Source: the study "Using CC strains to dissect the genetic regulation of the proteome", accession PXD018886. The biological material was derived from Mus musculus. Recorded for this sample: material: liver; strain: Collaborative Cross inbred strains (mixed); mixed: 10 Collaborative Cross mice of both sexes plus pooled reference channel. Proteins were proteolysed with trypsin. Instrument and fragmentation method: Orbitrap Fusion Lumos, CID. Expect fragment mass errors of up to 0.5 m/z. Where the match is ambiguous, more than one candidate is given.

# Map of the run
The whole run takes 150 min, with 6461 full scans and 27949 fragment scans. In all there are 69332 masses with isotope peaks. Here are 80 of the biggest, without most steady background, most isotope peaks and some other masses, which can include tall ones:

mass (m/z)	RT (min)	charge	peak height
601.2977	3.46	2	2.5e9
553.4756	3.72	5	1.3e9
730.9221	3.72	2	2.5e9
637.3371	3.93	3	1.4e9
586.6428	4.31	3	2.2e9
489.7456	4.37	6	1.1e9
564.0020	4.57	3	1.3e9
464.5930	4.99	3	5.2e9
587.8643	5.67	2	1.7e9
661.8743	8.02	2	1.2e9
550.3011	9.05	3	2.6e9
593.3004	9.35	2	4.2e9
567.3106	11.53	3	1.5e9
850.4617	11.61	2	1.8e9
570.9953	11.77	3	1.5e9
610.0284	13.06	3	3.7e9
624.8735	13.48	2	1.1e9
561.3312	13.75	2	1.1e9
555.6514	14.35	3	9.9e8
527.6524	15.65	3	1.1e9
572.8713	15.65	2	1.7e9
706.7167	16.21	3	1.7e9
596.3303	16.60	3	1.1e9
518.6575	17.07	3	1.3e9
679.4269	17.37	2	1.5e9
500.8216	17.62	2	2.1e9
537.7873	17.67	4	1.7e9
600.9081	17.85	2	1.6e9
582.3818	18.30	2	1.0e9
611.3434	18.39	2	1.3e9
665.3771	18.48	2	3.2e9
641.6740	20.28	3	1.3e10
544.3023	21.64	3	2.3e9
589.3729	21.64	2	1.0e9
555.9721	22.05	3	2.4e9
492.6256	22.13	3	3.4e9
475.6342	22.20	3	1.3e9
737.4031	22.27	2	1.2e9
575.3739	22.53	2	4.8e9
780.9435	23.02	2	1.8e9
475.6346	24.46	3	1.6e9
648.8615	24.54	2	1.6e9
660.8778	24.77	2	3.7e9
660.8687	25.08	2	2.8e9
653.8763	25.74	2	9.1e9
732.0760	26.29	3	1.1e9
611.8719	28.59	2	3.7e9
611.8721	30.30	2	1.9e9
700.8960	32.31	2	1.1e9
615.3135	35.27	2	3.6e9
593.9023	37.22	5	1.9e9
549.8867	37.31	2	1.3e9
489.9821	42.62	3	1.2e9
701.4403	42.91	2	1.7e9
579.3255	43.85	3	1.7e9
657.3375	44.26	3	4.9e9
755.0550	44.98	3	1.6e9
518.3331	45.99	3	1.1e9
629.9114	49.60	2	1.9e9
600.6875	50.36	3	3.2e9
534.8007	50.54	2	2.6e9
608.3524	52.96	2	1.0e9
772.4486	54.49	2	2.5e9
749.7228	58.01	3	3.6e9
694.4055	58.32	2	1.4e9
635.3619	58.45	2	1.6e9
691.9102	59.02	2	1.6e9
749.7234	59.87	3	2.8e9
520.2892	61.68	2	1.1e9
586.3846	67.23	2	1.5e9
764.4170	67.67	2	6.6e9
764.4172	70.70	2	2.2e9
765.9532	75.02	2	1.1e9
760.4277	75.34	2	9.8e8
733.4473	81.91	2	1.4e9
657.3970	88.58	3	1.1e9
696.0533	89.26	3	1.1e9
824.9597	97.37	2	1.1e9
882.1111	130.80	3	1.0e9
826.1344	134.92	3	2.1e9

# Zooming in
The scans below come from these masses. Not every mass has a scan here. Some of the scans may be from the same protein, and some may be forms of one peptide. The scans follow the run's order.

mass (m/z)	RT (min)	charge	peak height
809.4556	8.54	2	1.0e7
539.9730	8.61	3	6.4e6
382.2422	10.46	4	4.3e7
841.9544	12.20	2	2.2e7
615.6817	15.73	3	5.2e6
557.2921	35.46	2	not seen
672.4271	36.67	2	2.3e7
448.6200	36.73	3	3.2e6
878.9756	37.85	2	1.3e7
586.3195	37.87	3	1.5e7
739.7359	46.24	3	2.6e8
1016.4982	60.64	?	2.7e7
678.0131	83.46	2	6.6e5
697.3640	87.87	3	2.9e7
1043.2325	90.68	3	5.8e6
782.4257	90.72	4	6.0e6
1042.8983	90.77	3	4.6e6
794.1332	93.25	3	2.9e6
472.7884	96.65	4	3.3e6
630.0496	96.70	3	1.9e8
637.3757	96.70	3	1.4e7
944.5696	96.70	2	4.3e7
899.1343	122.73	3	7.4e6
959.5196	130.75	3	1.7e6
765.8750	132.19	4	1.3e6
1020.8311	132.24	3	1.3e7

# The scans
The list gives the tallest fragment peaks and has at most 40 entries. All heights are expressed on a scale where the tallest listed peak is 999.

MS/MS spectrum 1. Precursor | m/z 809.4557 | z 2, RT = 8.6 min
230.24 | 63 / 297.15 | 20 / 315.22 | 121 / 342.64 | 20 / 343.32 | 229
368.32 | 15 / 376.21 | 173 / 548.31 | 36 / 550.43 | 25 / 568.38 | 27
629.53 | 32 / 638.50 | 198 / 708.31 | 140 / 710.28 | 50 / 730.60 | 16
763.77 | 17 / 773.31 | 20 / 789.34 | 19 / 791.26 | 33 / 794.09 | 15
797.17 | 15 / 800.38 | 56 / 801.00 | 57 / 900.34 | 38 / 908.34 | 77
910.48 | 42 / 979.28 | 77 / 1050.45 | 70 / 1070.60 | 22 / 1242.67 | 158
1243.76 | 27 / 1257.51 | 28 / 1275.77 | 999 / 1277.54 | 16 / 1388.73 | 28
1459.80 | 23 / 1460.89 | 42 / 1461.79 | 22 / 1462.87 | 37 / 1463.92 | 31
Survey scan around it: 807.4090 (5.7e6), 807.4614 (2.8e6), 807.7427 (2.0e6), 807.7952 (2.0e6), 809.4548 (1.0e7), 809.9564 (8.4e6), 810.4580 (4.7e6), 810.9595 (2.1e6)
Annotation: 376.21 [y1 +K[TMT6plex]]; 548.31 [y3 +GD]; 708.31 [y4 +C[Carbamidomethyl]]; 908.34 [y6 +TV]; 979.28 [y7 +A]; 1050.45 [y8 +A]; 1275.77 [y10 +PQ]; 638.50 [y10^2+]; 343.32 [b1 +[TMT6plex]-I]; 568.38 [b3 +PQ]; 710.28 [b5 +AA]; 910.48 [b7 +TV]; 1070.60 [b8 +C[Carbamidomethyl]]; 1242.67 [b10 +GD]; 789.34 [y5-H2O]; 1257.51 [y10-H2O]; 550.43 [b3-H2O]; 315.22 [a1]; 800.38 [p-H2O^2+]; 1243.76 [b10 M+1]
Sequence: [TMT6plex]-IPQAATVC[Carbamidomethyl]GDK[TMT6plex]
Certainty: very strong

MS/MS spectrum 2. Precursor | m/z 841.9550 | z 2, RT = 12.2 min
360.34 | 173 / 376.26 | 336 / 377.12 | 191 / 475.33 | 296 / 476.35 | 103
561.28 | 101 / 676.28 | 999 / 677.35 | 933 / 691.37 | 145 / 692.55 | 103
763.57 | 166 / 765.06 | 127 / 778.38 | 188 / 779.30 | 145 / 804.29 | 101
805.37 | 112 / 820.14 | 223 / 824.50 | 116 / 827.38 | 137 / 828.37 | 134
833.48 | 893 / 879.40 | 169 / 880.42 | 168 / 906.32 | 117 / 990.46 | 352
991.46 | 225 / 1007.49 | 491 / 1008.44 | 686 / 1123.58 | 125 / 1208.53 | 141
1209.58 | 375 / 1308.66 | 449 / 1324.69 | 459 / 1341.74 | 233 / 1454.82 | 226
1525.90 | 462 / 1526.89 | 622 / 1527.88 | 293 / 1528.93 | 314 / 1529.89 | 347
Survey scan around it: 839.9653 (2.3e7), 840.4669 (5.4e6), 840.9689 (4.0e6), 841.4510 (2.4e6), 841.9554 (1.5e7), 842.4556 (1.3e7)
Annotation: no ion series assigned
Sequence: no peptide assigned

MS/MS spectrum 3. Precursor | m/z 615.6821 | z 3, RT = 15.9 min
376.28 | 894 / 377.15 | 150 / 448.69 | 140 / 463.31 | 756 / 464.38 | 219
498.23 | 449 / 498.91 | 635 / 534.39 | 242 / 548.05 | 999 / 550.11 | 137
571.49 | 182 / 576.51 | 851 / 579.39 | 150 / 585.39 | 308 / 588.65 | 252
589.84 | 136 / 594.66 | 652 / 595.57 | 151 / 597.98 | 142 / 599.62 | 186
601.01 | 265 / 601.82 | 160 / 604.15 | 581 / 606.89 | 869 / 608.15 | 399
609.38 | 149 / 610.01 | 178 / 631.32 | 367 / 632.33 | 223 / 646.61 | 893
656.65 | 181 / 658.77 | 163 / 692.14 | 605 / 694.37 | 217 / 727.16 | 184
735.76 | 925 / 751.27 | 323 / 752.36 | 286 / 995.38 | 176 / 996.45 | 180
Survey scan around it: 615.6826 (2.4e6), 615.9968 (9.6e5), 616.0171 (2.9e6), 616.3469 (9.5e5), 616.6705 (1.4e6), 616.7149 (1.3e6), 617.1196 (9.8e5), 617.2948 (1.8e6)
Annotation: 376.28 [y1 +K[TMT6plex]]; 463.31 [y2 +S]; 534.39 [y3 +A]; 694.37 [y4 +C[Carbamidomethyl]]; 751.27 [y5 +G]; 608.15 [y10^2+]; 631.32 [b4]; 448.69 [b7^2+ +PPA]; 498.23 [b8^2+ +V]; 548.05 [b9^2+ +V]; 576.51 [b10^2+ +G]; 656.65 [b11^2+ +C[Carbamidomethyl]]; 692.14 [b12^2+ +A]; 735.76 [b13^2+ +S]; 610.01 [p-H2O^3+]; 377.15 [y1 M+1]; 464.38 [y2 M+1]
Sequence: [TMT6plex]-SNSLPPAVVGC[Carbamidomethyl]ASK[TMT6plex]
Certainty: very strong

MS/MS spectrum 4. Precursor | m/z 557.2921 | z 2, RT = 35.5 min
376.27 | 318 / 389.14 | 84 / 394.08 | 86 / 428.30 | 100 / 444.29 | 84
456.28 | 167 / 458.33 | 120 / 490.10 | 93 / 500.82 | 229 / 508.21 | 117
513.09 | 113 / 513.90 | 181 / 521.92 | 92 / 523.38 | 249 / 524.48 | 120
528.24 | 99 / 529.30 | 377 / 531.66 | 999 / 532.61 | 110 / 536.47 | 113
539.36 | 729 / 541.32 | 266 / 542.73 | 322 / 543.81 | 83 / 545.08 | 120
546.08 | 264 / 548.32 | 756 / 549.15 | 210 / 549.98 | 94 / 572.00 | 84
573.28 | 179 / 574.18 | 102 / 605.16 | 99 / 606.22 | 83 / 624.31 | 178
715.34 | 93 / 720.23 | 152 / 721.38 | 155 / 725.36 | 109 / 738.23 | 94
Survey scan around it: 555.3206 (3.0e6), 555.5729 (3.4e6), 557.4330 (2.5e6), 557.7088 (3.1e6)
Annotation: no ion series assigned
Sequence: none found

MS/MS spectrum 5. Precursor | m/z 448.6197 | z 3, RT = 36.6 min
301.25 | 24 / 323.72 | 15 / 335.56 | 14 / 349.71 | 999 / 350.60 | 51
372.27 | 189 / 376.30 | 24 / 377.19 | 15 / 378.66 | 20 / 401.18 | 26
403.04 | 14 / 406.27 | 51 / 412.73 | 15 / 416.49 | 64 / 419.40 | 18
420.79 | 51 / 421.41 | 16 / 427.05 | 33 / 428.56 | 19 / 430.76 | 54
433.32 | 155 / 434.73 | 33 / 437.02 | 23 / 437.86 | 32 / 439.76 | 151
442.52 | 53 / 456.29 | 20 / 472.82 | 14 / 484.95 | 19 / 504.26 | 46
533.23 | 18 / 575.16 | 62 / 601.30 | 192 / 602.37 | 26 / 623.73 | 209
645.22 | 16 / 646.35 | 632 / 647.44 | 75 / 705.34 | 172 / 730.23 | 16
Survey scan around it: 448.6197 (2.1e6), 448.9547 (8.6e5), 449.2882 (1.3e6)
Annotation: 376.30 [y1 +K[TMT6plex]]; 433.32 [y2 +G]; 504.26 [y3 +A]; 601.30 [y4 +P]; 349.71 [y5^2+ +P]; 406.27 [y6^2+ +L]; 646.35 [b4]; 372.27 [b5^2+ +P]; 420.79 [b6^2+ +P]; 456.29 [b7^2+ +A]; 602.37 [y4 M+1]; 647.44 [b4 M+1]
Sequence: [TMT6plex]-VGFLPPAGK[TMT6plex]
Certainty: very strong

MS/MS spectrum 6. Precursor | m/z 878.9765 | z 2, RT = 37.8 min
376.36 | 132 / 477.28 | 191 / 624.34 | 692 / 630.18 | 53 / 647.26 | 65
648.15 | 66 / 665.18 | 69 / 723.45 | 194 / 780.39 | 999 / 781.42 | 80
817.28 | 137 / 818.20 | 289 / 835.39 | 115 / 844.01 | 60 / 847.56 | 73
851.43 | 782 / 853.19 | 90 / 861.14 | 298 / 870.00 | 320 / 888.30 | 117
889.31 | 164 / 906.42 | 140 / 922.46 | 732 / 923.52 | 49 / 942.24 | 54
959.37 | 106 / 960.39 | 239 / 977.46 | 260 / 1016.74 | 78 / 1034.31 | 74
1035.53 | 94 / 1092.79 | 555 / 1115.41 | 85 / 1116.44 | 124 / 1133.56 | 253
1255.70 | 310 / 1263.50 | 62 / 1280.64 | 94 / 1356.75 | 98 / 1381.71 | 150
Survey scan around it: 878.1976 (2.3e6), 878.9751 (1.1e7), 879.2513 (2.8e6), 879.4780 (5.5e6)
Annotation: 376.36 [y1 +K[TMT6plex]]; 477.28 [y2 +T]; 624.34 [y3 +F]; 723.45 [y4 +V]; 780.39 [y5 +G]; 851.43 [y6 +A]; 922.46 [y7 +A]; 1035.53 [y8 +L]; 1092.79 [y9 +G]; 1255.70 [y10 +Y]; 1356.75 [y11 +T]; 665.18 [b6]; 835.39 [b8 +GL]; 906.42 [b9 +A]; 977.46 [b10 +A]; 1034.31 [b11 +G]; 1133.56 [b12 +V]; 1280.64 [b13 +F]; 1381.71 [b14 +T]; 647.26 [b6-H2O]; 648.15 [b6-NH3]; 817.28 [b8-H2O]; 889.31 [b9-NH3]; 959.37 [b10-H2O]; 960.39 [b10-NH3]; 1116.44 [b12-NH3]; 1263.50 [b13-NH3]; 870.00 [p-H2O^2+]; 781.42 [y5 M+1]; 923.52 [y7 M+1]
Sequence: ANNTTYGLAAGVFTK[TMT6plex]
Certainty: very strong

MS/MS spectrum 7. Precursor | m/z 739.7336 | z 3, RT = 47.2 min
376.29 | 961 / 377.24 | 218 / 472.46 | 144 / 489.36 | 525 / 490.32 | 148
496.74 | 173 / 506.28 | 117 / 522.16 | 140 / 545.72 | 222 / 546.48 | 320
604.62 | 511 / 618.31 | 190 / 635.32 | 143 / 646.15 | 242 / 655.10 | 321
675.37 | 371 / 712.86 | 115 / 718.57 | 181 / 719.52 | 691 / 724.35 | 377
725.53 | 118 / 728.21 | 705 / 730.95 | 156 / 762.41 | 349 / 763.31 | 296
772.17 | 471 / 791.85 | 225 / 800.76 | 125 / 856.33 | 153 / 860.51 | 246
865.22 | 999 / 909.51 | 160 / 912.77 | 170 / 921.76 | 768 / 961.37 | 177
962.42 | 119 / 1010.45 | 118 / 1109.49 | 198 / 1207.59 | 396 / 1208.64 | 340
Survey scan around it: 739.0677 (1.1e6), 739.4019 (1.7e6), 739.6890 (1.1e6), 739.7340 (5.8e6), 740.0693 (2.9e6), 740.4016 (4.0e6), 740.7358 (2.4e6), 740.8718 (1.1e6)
Annotation: 376.29 [y1 +K[TMT6plex]]; 489.36 [y2 +L]; 618.31 [y3 +E]; 675.37 [y4 +G]; 762.41 [y5 +S]; 909.51 [y6 +M[Oxidation]]; 1010.45 [y7 +T]; 1109.49 [y8 +V]; 646.15 [b4]; 860.51 [b6 +TL]; 961.37 [b7 +T]; 1207.59 [b9 +FV]; 604.62 [b9^2+]; 655.10 [b10^2+ +T]; 728.21 [b11^2+ +M[Oxidation]]; 772.17 [b12^2+ +S]; 800.76 [b13^2+ +G]; 865.22 [b14^2+ +E]; 921.76 [b15^2+ +L]; 545.72 [b8-H2O^2+]; 719.52 [b11-H2O^2+]; 377.24 [y1 M+1]; 490.32 [y2 M+1]; 962.42 [b7 M+1]; 1208.64 [b9 M+1]
Sequence: [TMT6plex]-NTNSTLTFVTM[Oxidation]SGELK[TMT6plex]
Certainty: very strong

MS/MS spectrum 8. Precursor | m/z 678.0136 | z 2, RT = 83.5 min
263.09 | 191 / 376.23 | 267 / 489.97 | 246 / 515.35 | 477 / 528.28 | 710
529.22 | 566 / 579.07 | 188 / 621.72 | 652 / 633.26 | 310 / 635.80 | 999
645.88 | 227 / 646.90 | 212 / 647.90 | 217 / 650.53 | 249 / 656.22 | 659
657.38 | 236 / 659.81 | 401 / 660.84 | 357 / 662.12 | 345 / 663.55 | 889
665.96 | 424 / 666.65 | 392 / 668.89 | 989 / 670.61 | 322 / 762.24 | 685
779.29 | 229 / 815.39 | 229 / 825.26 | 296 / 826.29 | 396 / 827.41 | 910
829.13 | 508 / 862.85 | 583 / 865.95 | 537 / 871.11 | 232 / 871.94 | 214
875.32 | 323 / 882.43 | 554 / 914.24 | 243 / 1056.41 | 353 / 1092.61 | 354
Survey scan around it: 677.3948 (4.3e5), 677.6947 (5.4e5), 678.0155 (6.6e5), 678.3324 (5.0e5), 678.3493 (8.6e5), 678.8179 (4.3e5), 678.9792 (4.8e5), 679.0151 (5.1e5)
Annotation: no ion series assigned
Sequence: unknown

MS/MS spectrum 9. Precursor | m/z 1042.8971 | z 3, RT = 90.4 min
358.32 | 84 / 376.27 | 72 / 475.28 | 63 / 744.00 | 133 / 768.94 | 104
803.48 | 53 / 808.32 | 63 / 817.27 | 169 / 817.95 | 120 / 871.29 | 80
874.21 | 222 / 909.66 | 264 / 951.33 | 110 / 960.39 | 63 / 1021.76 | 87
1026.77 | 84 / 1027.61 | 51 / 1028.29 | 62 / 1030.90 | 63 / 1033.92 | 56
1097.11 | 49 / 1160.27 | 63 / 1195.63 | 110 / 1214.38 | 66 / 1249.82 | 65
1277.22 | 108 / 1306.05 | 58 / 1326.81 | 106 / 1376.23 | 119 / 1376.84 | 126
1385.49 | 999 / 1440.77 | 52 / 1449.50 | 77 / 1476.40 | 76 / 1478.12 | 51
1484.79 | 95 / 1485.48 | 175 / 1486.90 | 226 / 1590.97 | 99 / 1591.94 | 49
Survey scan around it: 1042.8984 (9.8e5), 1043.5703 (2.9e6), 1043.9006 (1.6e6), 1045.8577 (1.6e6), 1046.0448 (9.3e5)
Annotation: 376.27 [y1 +K[TMT6plex]]; 475.28 [y2 +V]; 1590.97 [y12]; 874.21 [y13^2+ +R]; 1097.11 [y17^2+]; 1214.38 [y19^2+ +YA]; 1385.49 [y23^2+]; 358.32 [b1 +[TMT6plex]-Q]; 768.94 [b12^2+]; 817.27 [b13^2+ +P]; 960.39 [b16^2+ +PST]; 1160.27 [b19^2+ +WLT]; 1195.63 [b20^2+ +A]; 1277.22 [b21^2+ +Y]; 1326.81 [b22^2+ +V]; 1376.23 [b23^2+ +V]; 951.33 [b16-H2O^2+]; 909.66 [y6 or b15^2+]; 1591.94 [y12 M+1]
Sequence: [TMT6plex]-QPSSAYAAFNNRPPSTWLTAYVVK[TMT6plex]
Certainty: very strong

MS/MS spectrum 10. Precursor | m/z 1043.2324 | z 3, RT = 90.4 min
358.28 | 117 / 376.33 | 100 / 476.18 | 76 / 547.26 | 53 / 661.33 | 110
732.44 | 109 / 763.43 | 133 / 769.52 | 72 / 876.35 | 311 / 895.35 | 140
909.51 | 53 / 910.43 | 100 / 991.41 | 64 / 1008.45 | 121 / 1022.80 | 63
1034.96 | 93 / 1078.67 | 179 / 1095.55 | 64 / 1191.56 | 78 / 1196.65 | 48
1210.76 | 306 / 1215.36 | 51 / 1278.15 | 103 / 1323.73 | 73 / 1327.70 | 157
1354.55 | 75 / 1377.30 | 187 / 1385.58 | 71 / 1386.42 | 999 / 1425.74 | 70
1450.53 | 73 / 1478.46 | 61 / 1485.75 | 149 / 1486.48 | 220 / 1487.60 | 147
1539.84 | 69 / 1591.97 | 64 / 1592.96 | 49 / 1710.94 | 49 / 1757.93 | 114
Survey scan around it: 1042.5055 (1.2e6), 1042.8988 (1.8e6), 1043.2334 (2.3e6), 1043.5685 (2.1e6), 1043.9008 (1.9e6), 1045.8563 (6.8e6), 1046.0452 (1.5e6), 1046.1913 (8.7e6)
Annotation: 376.33 [y1 +K[TMT6plex]]; 1022.80 [y7]; 1385.58 [y23^2+]; 1191.56 [y8-NH3]; 1327.70 [y22-H2O^2+]; 358.28 [b1 or y1-H2O]
Sequence: [TMT6plex]-QPSSAYAAFNNRPPSTWLTAYVVK[TMT6plex] via the M+1 peak
Certainty: weak

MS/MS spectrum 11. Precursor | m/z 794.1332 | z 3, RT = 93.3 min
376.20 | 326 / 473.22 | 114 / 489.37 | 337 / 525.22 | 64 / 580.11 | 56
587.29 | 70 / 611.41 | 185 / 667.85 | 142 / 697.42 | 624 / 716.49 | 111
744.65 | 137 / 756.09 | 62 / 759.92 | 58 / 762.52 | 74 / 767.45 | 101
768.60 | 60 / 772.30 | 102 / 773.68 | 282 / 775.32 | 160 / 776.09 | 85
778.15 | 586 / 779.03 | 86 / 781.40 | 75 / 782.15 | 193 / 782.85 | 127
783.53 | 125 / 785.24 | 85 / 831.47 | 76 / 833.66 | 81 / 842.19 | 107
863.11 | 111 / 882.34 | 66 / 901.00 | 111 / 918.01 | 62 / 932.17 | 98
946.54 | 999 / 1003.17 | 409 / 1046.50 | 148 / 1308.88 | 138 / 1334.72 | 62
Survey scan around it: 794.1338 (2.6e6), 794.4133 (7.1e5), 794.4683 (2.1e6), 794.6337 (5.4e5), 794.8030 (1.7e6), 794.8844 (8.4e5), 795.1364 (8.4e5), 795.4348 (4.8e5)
Annotation: 376.20 [y1 +K[TMT6plex]]; 489.37 [y2 +I]; 716.49 [y4 +NI]; 831.47 [y5 +D]; 1046.50 [y7 +NT]; 842.19 [y14^2+]; 697.42 [b5]; 611.41 [b11^2+]; 1334.72 [b12 +I]; 667.85 [b12^2+]; 775.32 [b14^2+ +NT]; 946.54 [b17^2+ +DNI]; 1003.17 [b18^2+ +I]
Sequence: [TMT6plex]-ASPLVPGAGEIINTDNIIK[TMT6plex]
Certainty: strong

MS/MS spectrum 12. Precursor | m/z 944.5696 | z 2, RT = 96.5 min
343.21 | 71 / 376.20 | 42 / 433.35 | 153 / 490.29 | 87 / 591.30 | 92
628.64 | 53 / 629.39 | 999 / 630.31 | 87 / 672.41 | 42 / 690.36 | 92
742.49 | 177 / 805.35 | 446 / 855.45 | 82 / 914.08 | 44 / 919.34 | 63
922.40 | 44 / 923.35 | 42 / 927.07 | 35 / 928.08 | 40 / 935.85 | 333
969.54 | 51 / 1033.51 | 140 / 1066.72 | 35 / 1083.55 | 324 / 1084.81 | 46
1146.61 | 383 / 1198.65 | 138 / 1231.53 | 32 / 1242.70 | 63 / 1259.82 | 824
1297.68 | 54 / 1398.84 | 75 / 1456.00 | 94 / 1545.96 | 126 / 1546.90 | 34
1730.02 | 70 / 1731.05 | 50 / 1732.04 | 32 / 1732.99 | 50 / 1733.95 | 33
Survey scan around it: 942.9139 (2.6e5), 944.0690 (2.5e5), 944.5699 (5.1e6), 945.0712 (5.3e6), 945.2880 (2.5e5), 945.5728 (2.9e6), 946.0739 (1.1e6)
Annotation: 376.20 [y1 +K[TMT6plex]]; 433.35 [y2 +G]; 629.39 [y4 +PV]; 742.49 [y5 +L]; 855.45 [y6 +L]; 969.54 [y7 +N]; 1083.55 [y8 +N]; 1198.65 [y9 +D]; 1297.68 [y10 +V]; 1398.84 [y11 +T]; 1545.96 [y12 +F]; 343.21 [b1 +[TMT6plex]-I]; 490.29 [b2 +F]; 591.30 [b3 +T]; 690.36 [b4 +V]; 805.35 [b5 +D]; 919.34 [b6 +N]; 1033.51 [b7 +N]; 1146.61 [b8 +L]; 1259.82 [b9 +L]; 1066.72 [y8-NH3]; 672.41 [b4-H2O]; 1242.70 [b9-NH3]; 935.85 [p-H2O^2+]; 630.31 [y4 M+1]; 1546.90 [y12 M+1]
Sequence: [TMT6plex]-IFTVDNNLLPVGK[TMT6plex]
Certainty: very strong

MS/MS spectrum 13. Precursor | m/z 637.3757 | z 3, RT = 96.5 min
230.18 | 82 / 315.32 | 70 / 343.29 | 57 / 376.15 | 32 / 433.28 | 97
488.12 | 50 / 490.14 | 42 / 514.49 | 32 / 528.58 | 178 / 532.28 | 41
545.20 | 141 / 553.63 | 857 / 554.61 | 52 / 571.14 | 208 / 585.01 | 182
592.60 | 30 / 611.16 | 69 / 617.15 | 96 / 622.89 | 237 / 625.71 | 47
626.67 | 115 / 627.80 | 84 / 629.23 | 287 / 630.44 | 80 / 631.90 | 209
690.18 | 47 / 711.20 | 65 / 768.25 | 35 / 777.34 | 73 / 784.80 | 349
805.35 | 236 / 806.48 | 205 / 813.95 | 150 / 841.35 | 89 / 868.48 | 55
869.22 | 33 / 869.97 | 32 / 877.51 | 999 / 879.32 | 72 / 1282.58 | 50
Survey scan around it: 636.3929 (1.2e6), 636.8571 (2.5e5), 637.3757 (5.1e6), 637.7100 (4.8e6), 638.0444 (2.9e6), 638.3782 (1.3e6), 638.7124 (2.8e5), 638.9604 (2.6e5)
Annotation: no ion series assigned
Sequence: unidentified

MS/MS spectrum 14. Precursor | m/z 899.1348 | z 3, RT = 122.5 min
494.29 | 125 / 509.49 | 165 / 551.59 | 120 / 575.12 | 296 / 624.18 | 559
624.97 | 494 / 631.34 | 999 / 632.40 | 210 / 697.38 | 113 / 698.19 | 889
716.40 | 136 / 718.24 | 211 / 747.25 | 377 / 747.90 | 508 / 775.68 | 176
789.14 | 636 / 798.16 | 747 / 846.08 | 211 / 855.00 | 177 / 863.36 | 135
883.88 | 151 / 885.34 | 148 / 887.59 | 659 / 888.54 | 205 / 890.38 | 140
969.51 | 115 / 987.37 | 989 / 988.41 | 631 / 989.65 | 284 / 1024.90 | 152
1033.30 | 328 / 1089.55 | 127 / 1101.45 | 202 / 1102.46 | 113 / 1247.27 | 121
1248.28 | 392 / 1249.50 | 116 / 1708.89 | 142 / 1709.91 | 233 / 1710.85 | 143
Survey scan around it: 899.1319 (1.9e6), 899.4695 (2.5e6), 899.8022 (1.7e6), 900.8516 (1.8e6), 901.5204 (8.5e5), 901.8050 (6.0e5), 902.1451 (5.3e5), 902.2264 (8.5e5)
Annotation: 631.34 [y4]; 718.24 [y5 +S]; 890.38 [y7 +DG]; 987.37 [y8 +P]; 494.29 [y8^2+]; 1101.45 [y9 +N]; 551.59 [y9^2+]; 698.19 [b10^2+]; 747.25 [b11^2+ +V]; 798.16 [b12^2+ +T]; 1708.89 [b13 +N]; 855.00 [b13^2+]; 1033.30 [b17^2+]; 969.51 [y8-H2O]; 789.14 [b12-H2O^2+]; 846.08 [b13-H2O^2+]; 632.40 [y4 M+1]; 988.41 [y8 M+1]; 1102.46 [y9 M+1]
Sequence: [TMT6plex]-PAMPFDLM[Oxidation]VFVTNPDGSPASK[TMT6plex]
Certainty: moderate
Could also be: [TMT6plex]-PAM[Oxidation]PFDLMVFVTNPDGSPASK[TMT6plex], very weak

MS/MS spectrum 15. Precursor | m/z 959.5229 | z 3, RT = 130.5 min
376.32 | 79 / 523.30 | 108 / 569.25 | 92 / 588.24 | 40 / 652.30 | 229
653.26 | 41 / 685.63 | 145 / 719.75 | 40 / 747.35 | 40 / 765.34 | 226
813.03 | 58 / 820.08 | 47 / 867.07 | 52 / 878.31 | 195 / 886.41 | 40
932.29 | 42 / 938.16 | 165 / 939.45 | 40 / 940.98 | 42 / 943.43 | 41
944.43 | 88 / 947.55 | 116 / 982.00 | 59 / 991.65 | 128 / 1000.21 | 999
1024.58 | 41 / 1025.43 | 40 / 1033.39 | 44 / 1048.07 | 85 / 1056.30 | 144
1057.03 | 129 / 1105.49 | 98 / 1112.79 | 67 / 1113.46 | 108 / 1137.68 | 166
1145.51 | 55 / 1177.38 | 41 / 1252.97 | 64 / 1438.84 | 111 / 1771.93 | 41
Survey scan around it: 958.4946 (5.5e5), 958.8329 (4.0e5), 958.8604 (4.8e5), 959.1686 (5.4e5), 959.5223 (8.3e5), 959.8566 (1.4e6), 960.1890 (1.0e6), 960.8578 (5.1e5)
Annotation: 376.32 [y1 +K[TMT6plex]]; 523.30 [y2 +M[Oxidation]]; 652.30 [y3 +E]; 765.34 [y4 +L]; 878.31 [y5 +L]; 991.65 [y6 +L]; 1105.49 [y7 +N]; 1252.97 [y8 +F]; 1048.07 [y16^2+]; 685.63 [b5]; 1024.58 [b8 +PQN]; 1137.68 [b9 +I]; 569.25 [b9^2+]; 813.03 [b14^2+]; 1771.93 [b15 +F]; 886.41 [b15^2+]; 943.43 [b16^2+ +N]; 1000.21 [b17^2+ +L]; 1056.30 [b18^2+ +L]; 1113.46 [b19^2+ +L]; 747.35 [y4-H2O]; 1438.84 [y10 or b12]; 653.26 [y3 M+1]
Sequence: [TMT6plex]-VLAGDPQNISDVDAFNLLLEM[Oxidation]K[TMT6plex]
Certainty: very strong

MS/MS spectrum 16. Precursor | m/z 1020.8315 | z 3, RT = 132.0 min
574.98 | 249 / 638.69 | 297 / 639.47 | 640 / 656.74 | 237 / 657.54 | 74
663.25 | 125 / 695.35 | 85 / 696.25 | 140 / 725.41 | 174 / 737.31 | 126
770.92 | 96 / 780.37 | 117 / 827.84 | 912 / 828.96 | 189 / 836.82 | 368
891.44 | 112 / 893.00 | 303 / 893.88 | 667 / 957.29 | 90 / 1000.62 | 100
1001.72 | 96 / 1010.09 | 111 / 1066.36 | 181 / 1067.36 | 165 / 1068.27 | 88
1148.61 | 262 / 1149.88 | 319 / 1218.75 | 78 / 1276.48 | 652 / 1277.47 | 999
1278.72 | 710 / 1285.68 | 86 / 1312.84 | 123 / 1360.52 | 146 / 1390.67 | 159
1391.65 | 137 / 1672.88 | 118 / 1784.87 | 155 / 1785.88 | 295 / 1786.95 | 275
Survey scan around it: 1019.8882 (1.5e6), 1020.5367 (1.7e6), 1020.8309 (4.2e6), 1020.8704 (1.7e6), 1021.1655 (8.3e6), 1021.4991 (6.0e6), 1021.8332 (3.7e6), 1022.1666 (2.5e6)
Annotation: 663.25 [y6]; 1066.36 [y9 +GC[Carbamidomethyl]W]; 1276.48 [y11 +PL]; 638.69 [y11^2+]; 695.35 [y12^2+ +L]; 957.29 [y16^2+]; 891.44 [b6]; 1148.61 [b9 +SGI]; 574.98 [b9^2+]; 780.37 [b12^2+ +YC[Carbamidomethyl]S]; 836.82 [b13^2+ +L]; 1784.87 [b14 +L]; 893.00 [b14^2+]; 770.92 [b12-H2O^2+]
Sequence: [TMT6plex]-QLGESFSGIYC[Carbamidomethyl]SLLPLGC[Carbamidomethyl]WSADSQR
Certainty: strong

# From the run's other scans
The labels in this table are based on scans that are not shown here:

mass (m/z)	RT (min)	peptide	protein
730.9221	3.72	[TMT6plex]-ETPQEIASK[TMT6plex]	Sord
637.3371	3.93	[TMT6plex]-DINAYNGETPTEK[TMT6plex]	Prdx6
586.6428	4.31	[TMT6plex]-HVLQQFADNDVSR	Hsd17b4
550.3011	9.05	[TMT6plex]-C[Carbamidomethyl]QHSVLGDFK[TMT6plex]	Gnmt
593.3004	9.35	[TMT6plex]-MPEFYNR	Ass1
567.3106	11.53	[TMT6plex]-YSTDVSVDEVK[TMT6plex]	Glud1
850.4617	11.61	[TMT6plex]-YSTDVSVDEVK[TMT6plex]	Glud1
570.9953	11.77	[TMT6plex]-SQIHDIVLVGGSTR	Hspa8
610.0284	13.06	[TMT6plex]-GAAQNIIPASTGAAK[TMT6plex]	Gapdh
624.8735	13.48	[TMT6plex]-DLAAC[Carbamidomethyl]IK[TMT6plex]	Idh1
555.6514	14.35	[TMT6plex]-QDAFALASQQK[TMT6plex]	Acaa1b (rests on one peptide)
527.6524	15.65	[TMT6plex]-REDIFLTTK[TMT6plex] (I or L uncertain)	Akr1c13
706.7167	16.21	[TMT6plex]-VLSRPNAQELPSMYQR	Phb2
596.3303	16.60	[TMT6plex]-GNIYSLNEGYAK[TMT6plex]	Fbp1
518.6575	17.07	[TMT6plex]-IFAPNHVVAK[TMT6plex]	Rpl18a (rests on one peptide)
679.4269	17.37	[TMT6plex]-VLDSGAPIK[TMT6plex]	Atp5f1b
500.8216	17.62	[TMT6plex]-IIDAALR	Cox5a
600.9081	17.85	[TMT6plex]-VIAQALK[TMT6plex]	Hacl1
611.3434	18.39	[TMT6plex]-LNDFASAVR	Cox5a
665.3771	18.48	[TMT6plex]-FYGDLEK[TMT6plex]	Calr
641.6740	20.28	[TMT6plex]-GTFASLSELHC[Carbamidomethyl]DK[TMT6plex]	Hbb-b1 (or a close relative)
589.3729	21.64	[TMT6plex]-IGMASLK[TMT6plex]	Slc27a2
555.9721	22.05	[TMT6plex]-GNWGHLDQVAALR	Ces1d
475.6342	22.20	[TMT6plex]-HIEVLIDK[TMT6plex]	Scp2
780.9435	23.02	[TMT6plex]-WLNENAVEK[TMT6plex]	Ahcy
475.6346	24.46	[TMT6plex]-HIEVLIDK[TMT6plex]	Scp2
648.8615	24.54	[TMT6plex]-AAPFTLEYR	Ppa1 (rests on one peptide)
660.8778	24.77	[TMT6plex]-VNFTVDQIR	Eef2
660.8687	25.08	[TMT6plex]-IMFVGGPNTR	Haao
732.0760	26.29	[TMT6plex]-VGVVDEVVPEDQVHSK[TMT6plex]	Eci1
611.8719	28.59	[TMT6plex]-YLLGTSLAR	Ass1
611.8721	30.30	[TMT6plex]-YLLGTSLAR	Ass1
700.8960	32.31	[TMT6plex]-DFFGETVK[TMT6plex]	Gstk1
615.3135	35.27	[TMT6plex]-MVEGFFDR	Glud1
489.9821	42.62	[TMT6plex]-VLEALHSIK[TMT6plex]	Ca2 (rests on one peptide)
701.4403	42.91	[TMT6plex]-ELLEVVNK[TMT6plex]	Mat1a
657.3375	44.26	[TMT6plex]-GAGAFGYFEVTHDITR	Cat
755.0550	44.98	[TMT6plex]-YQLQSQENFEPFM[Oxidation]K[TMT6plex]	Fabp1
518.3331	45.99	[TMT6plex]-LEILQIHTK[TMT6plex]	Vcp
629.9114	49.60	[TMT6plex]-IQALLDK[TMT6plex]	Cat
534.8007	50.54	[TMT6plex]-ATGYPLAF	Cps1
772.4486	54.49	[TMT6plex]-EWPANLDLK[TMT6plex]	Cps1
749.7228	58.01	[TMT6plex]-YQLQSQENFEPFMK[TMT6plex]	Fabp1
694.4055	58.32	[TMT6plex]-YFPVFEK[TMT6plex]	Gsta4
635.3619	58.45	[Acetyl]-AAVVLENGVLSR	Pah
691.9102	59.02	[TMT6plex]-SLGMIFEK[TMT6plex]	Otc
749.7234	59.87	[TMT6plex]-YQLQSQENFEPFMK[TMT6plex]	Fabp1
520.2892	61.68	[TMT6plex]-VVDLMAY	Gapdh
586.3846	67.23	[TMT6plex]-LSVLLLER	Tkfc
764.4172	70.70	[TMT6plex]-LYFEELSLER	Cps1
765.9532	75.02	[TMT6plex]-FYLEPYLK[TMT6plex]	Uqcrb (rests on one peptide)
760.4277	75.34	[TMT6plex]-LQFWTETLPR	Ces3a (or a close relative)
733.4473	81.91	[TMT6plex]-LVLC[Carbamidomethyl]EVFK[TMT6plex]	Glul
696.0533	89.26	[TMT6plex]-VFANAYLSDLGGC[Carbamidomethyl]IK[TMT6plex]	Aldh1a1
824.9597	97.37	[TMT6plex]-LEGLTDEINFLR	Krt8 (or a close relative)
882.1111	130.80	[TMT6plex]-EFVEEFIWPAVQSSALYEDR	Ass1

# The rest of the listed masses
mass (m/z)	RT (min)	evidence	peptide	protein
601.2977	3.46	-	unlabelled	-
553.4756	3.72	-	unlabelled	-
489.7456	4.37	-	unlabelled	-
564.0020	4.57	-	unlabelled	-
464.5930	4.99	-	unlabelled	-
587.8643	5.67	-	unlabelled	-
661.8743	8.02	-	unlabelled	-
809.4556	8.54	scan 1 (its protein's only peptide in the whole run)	[TMT6plex]-IPQAATVC[Carbamidomethyl]GDK[TMT6plex]	Sec16b (rests on one peptide)
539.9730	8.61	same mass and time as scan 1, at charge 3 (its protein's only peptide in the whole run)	[TMT6plex]-IPQAATVC[Carbamidomethyl]GDK[TMT6plex]	Sec16b (rests on one peptide)
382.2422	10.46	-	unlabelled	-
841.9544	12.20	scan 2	unlabelled	-
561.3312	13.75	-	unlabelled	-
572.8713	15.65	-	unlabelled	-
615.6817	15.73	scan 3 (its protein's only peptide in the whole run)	[TMT6plex]-SNSLPPAVVGC[Carbamidomethyl]ASK[TMT6plex]	Gcat (rests on one peptide)
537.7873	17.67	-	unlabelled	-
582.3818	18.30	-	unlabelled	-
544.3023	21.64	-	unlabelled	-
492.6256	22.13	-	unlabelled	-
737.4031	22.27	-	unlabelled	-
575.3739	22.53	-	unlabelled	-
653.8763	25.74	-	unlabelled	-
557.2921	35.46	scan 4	unlabelled	-
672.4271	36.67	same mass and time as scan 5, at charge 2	[TMT6plex]-VGFLPPAGK[TMT6plex]	Apeh
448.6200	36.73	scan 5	[TMT6plex]-VGFLPPAGK[TMT6plex]	Apeh
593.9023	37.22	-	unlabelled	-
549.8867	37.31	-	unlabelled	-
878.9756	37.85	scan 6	ANNTTYGLAAGVFTK[TMT6plex]	Aldh1a7
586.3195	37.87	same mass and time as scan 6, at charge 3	ANNTTYGLAAGVFTK[TMT6plex]	Aldh1a7
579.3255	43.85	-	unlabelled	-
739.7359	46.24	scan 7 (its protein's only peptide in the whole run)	[TMT6plex]-NTNSTLTFVTM[Oxidation]SGELK[TMT6plex]	Pbld2 (rests on one peptide)
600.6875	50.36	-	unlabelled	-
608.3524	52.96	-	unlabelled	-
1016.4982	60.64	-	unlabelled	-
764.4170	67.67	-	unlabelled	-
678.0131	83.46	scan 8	unlabelled	-
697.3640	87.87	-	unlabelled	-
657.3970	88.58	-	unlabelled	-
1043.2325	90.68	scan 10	[TMT6plex]-QPSSAYAAFNNRPPSTWLTAYVVK[TMT6plex] via the M+1 peak (uncertain)	C3, if the peptide is right
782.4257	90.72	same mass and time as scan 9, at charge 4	[TMT6plex]-QPSSAYAAFNNRPPSTWLTAYVVK[TMT6plex]	C3
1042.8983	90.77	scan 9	[TMT6plex]-QPSSAYAAFNNRPPSTWLTAYVVK[TMT6plex]	C3
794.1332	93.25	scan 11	[TMT6plex]-ASPLVPGAGEIINTDNIIK[TMT6plex]	Abcd3
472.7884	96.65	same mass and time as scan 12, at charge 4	[TMT6plex]-IFTVDNNLLPVGK[TMT6plex]	C3
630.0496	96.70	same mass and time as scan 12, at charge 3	[TMT6plex]-IFTVDNNLLPVGK[TMT6plex]	C3
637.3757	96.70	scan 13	unlabelled	-
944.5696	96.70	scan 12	[TMT6plex]-IFTVDNNLLPVGK[TMT6plex]	C3
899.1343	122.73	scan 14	[TMT6plex]-PAMPFDLM[Oxidation]VFVTNPDGSPASK[TMT6plex] (site uncertain)	C3
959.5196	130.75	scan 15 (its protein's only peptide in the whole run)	[TMT6plex]-VLAGDPQNISDVDAFNLLLEM[Oxidation]K[TMT6plex]	Trabd (rests on one peptide)
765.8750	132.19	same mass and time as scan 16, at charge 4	[TMT6plex]-QLGESFSGIYC[Carbamidomethyl]SLLPLGC[Carbamidomethyl]WSADSQR	Apeh
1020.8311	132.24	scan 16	[TMT6plex]-QLGESFSGIYC[Carbamidomethyl]SLLPLGC[Carbamidomethyl]WSADSQR	Apeh
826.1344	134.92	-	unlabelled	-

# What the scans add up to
- Scans 5 and 16: 2 peptides of Acylamino-acid-releasing enzyme (Apeh, Q8R146). These scans cover residues 351-375 and 435-443 of its 732 residues.
- Scans 9, 12 and 14: 3 peptides of Complement C3 (C3, P01027). These scans cover residues 150-162, 367-387 and 1061-1084 of its 1663 residues. Scan 10 may belong here too.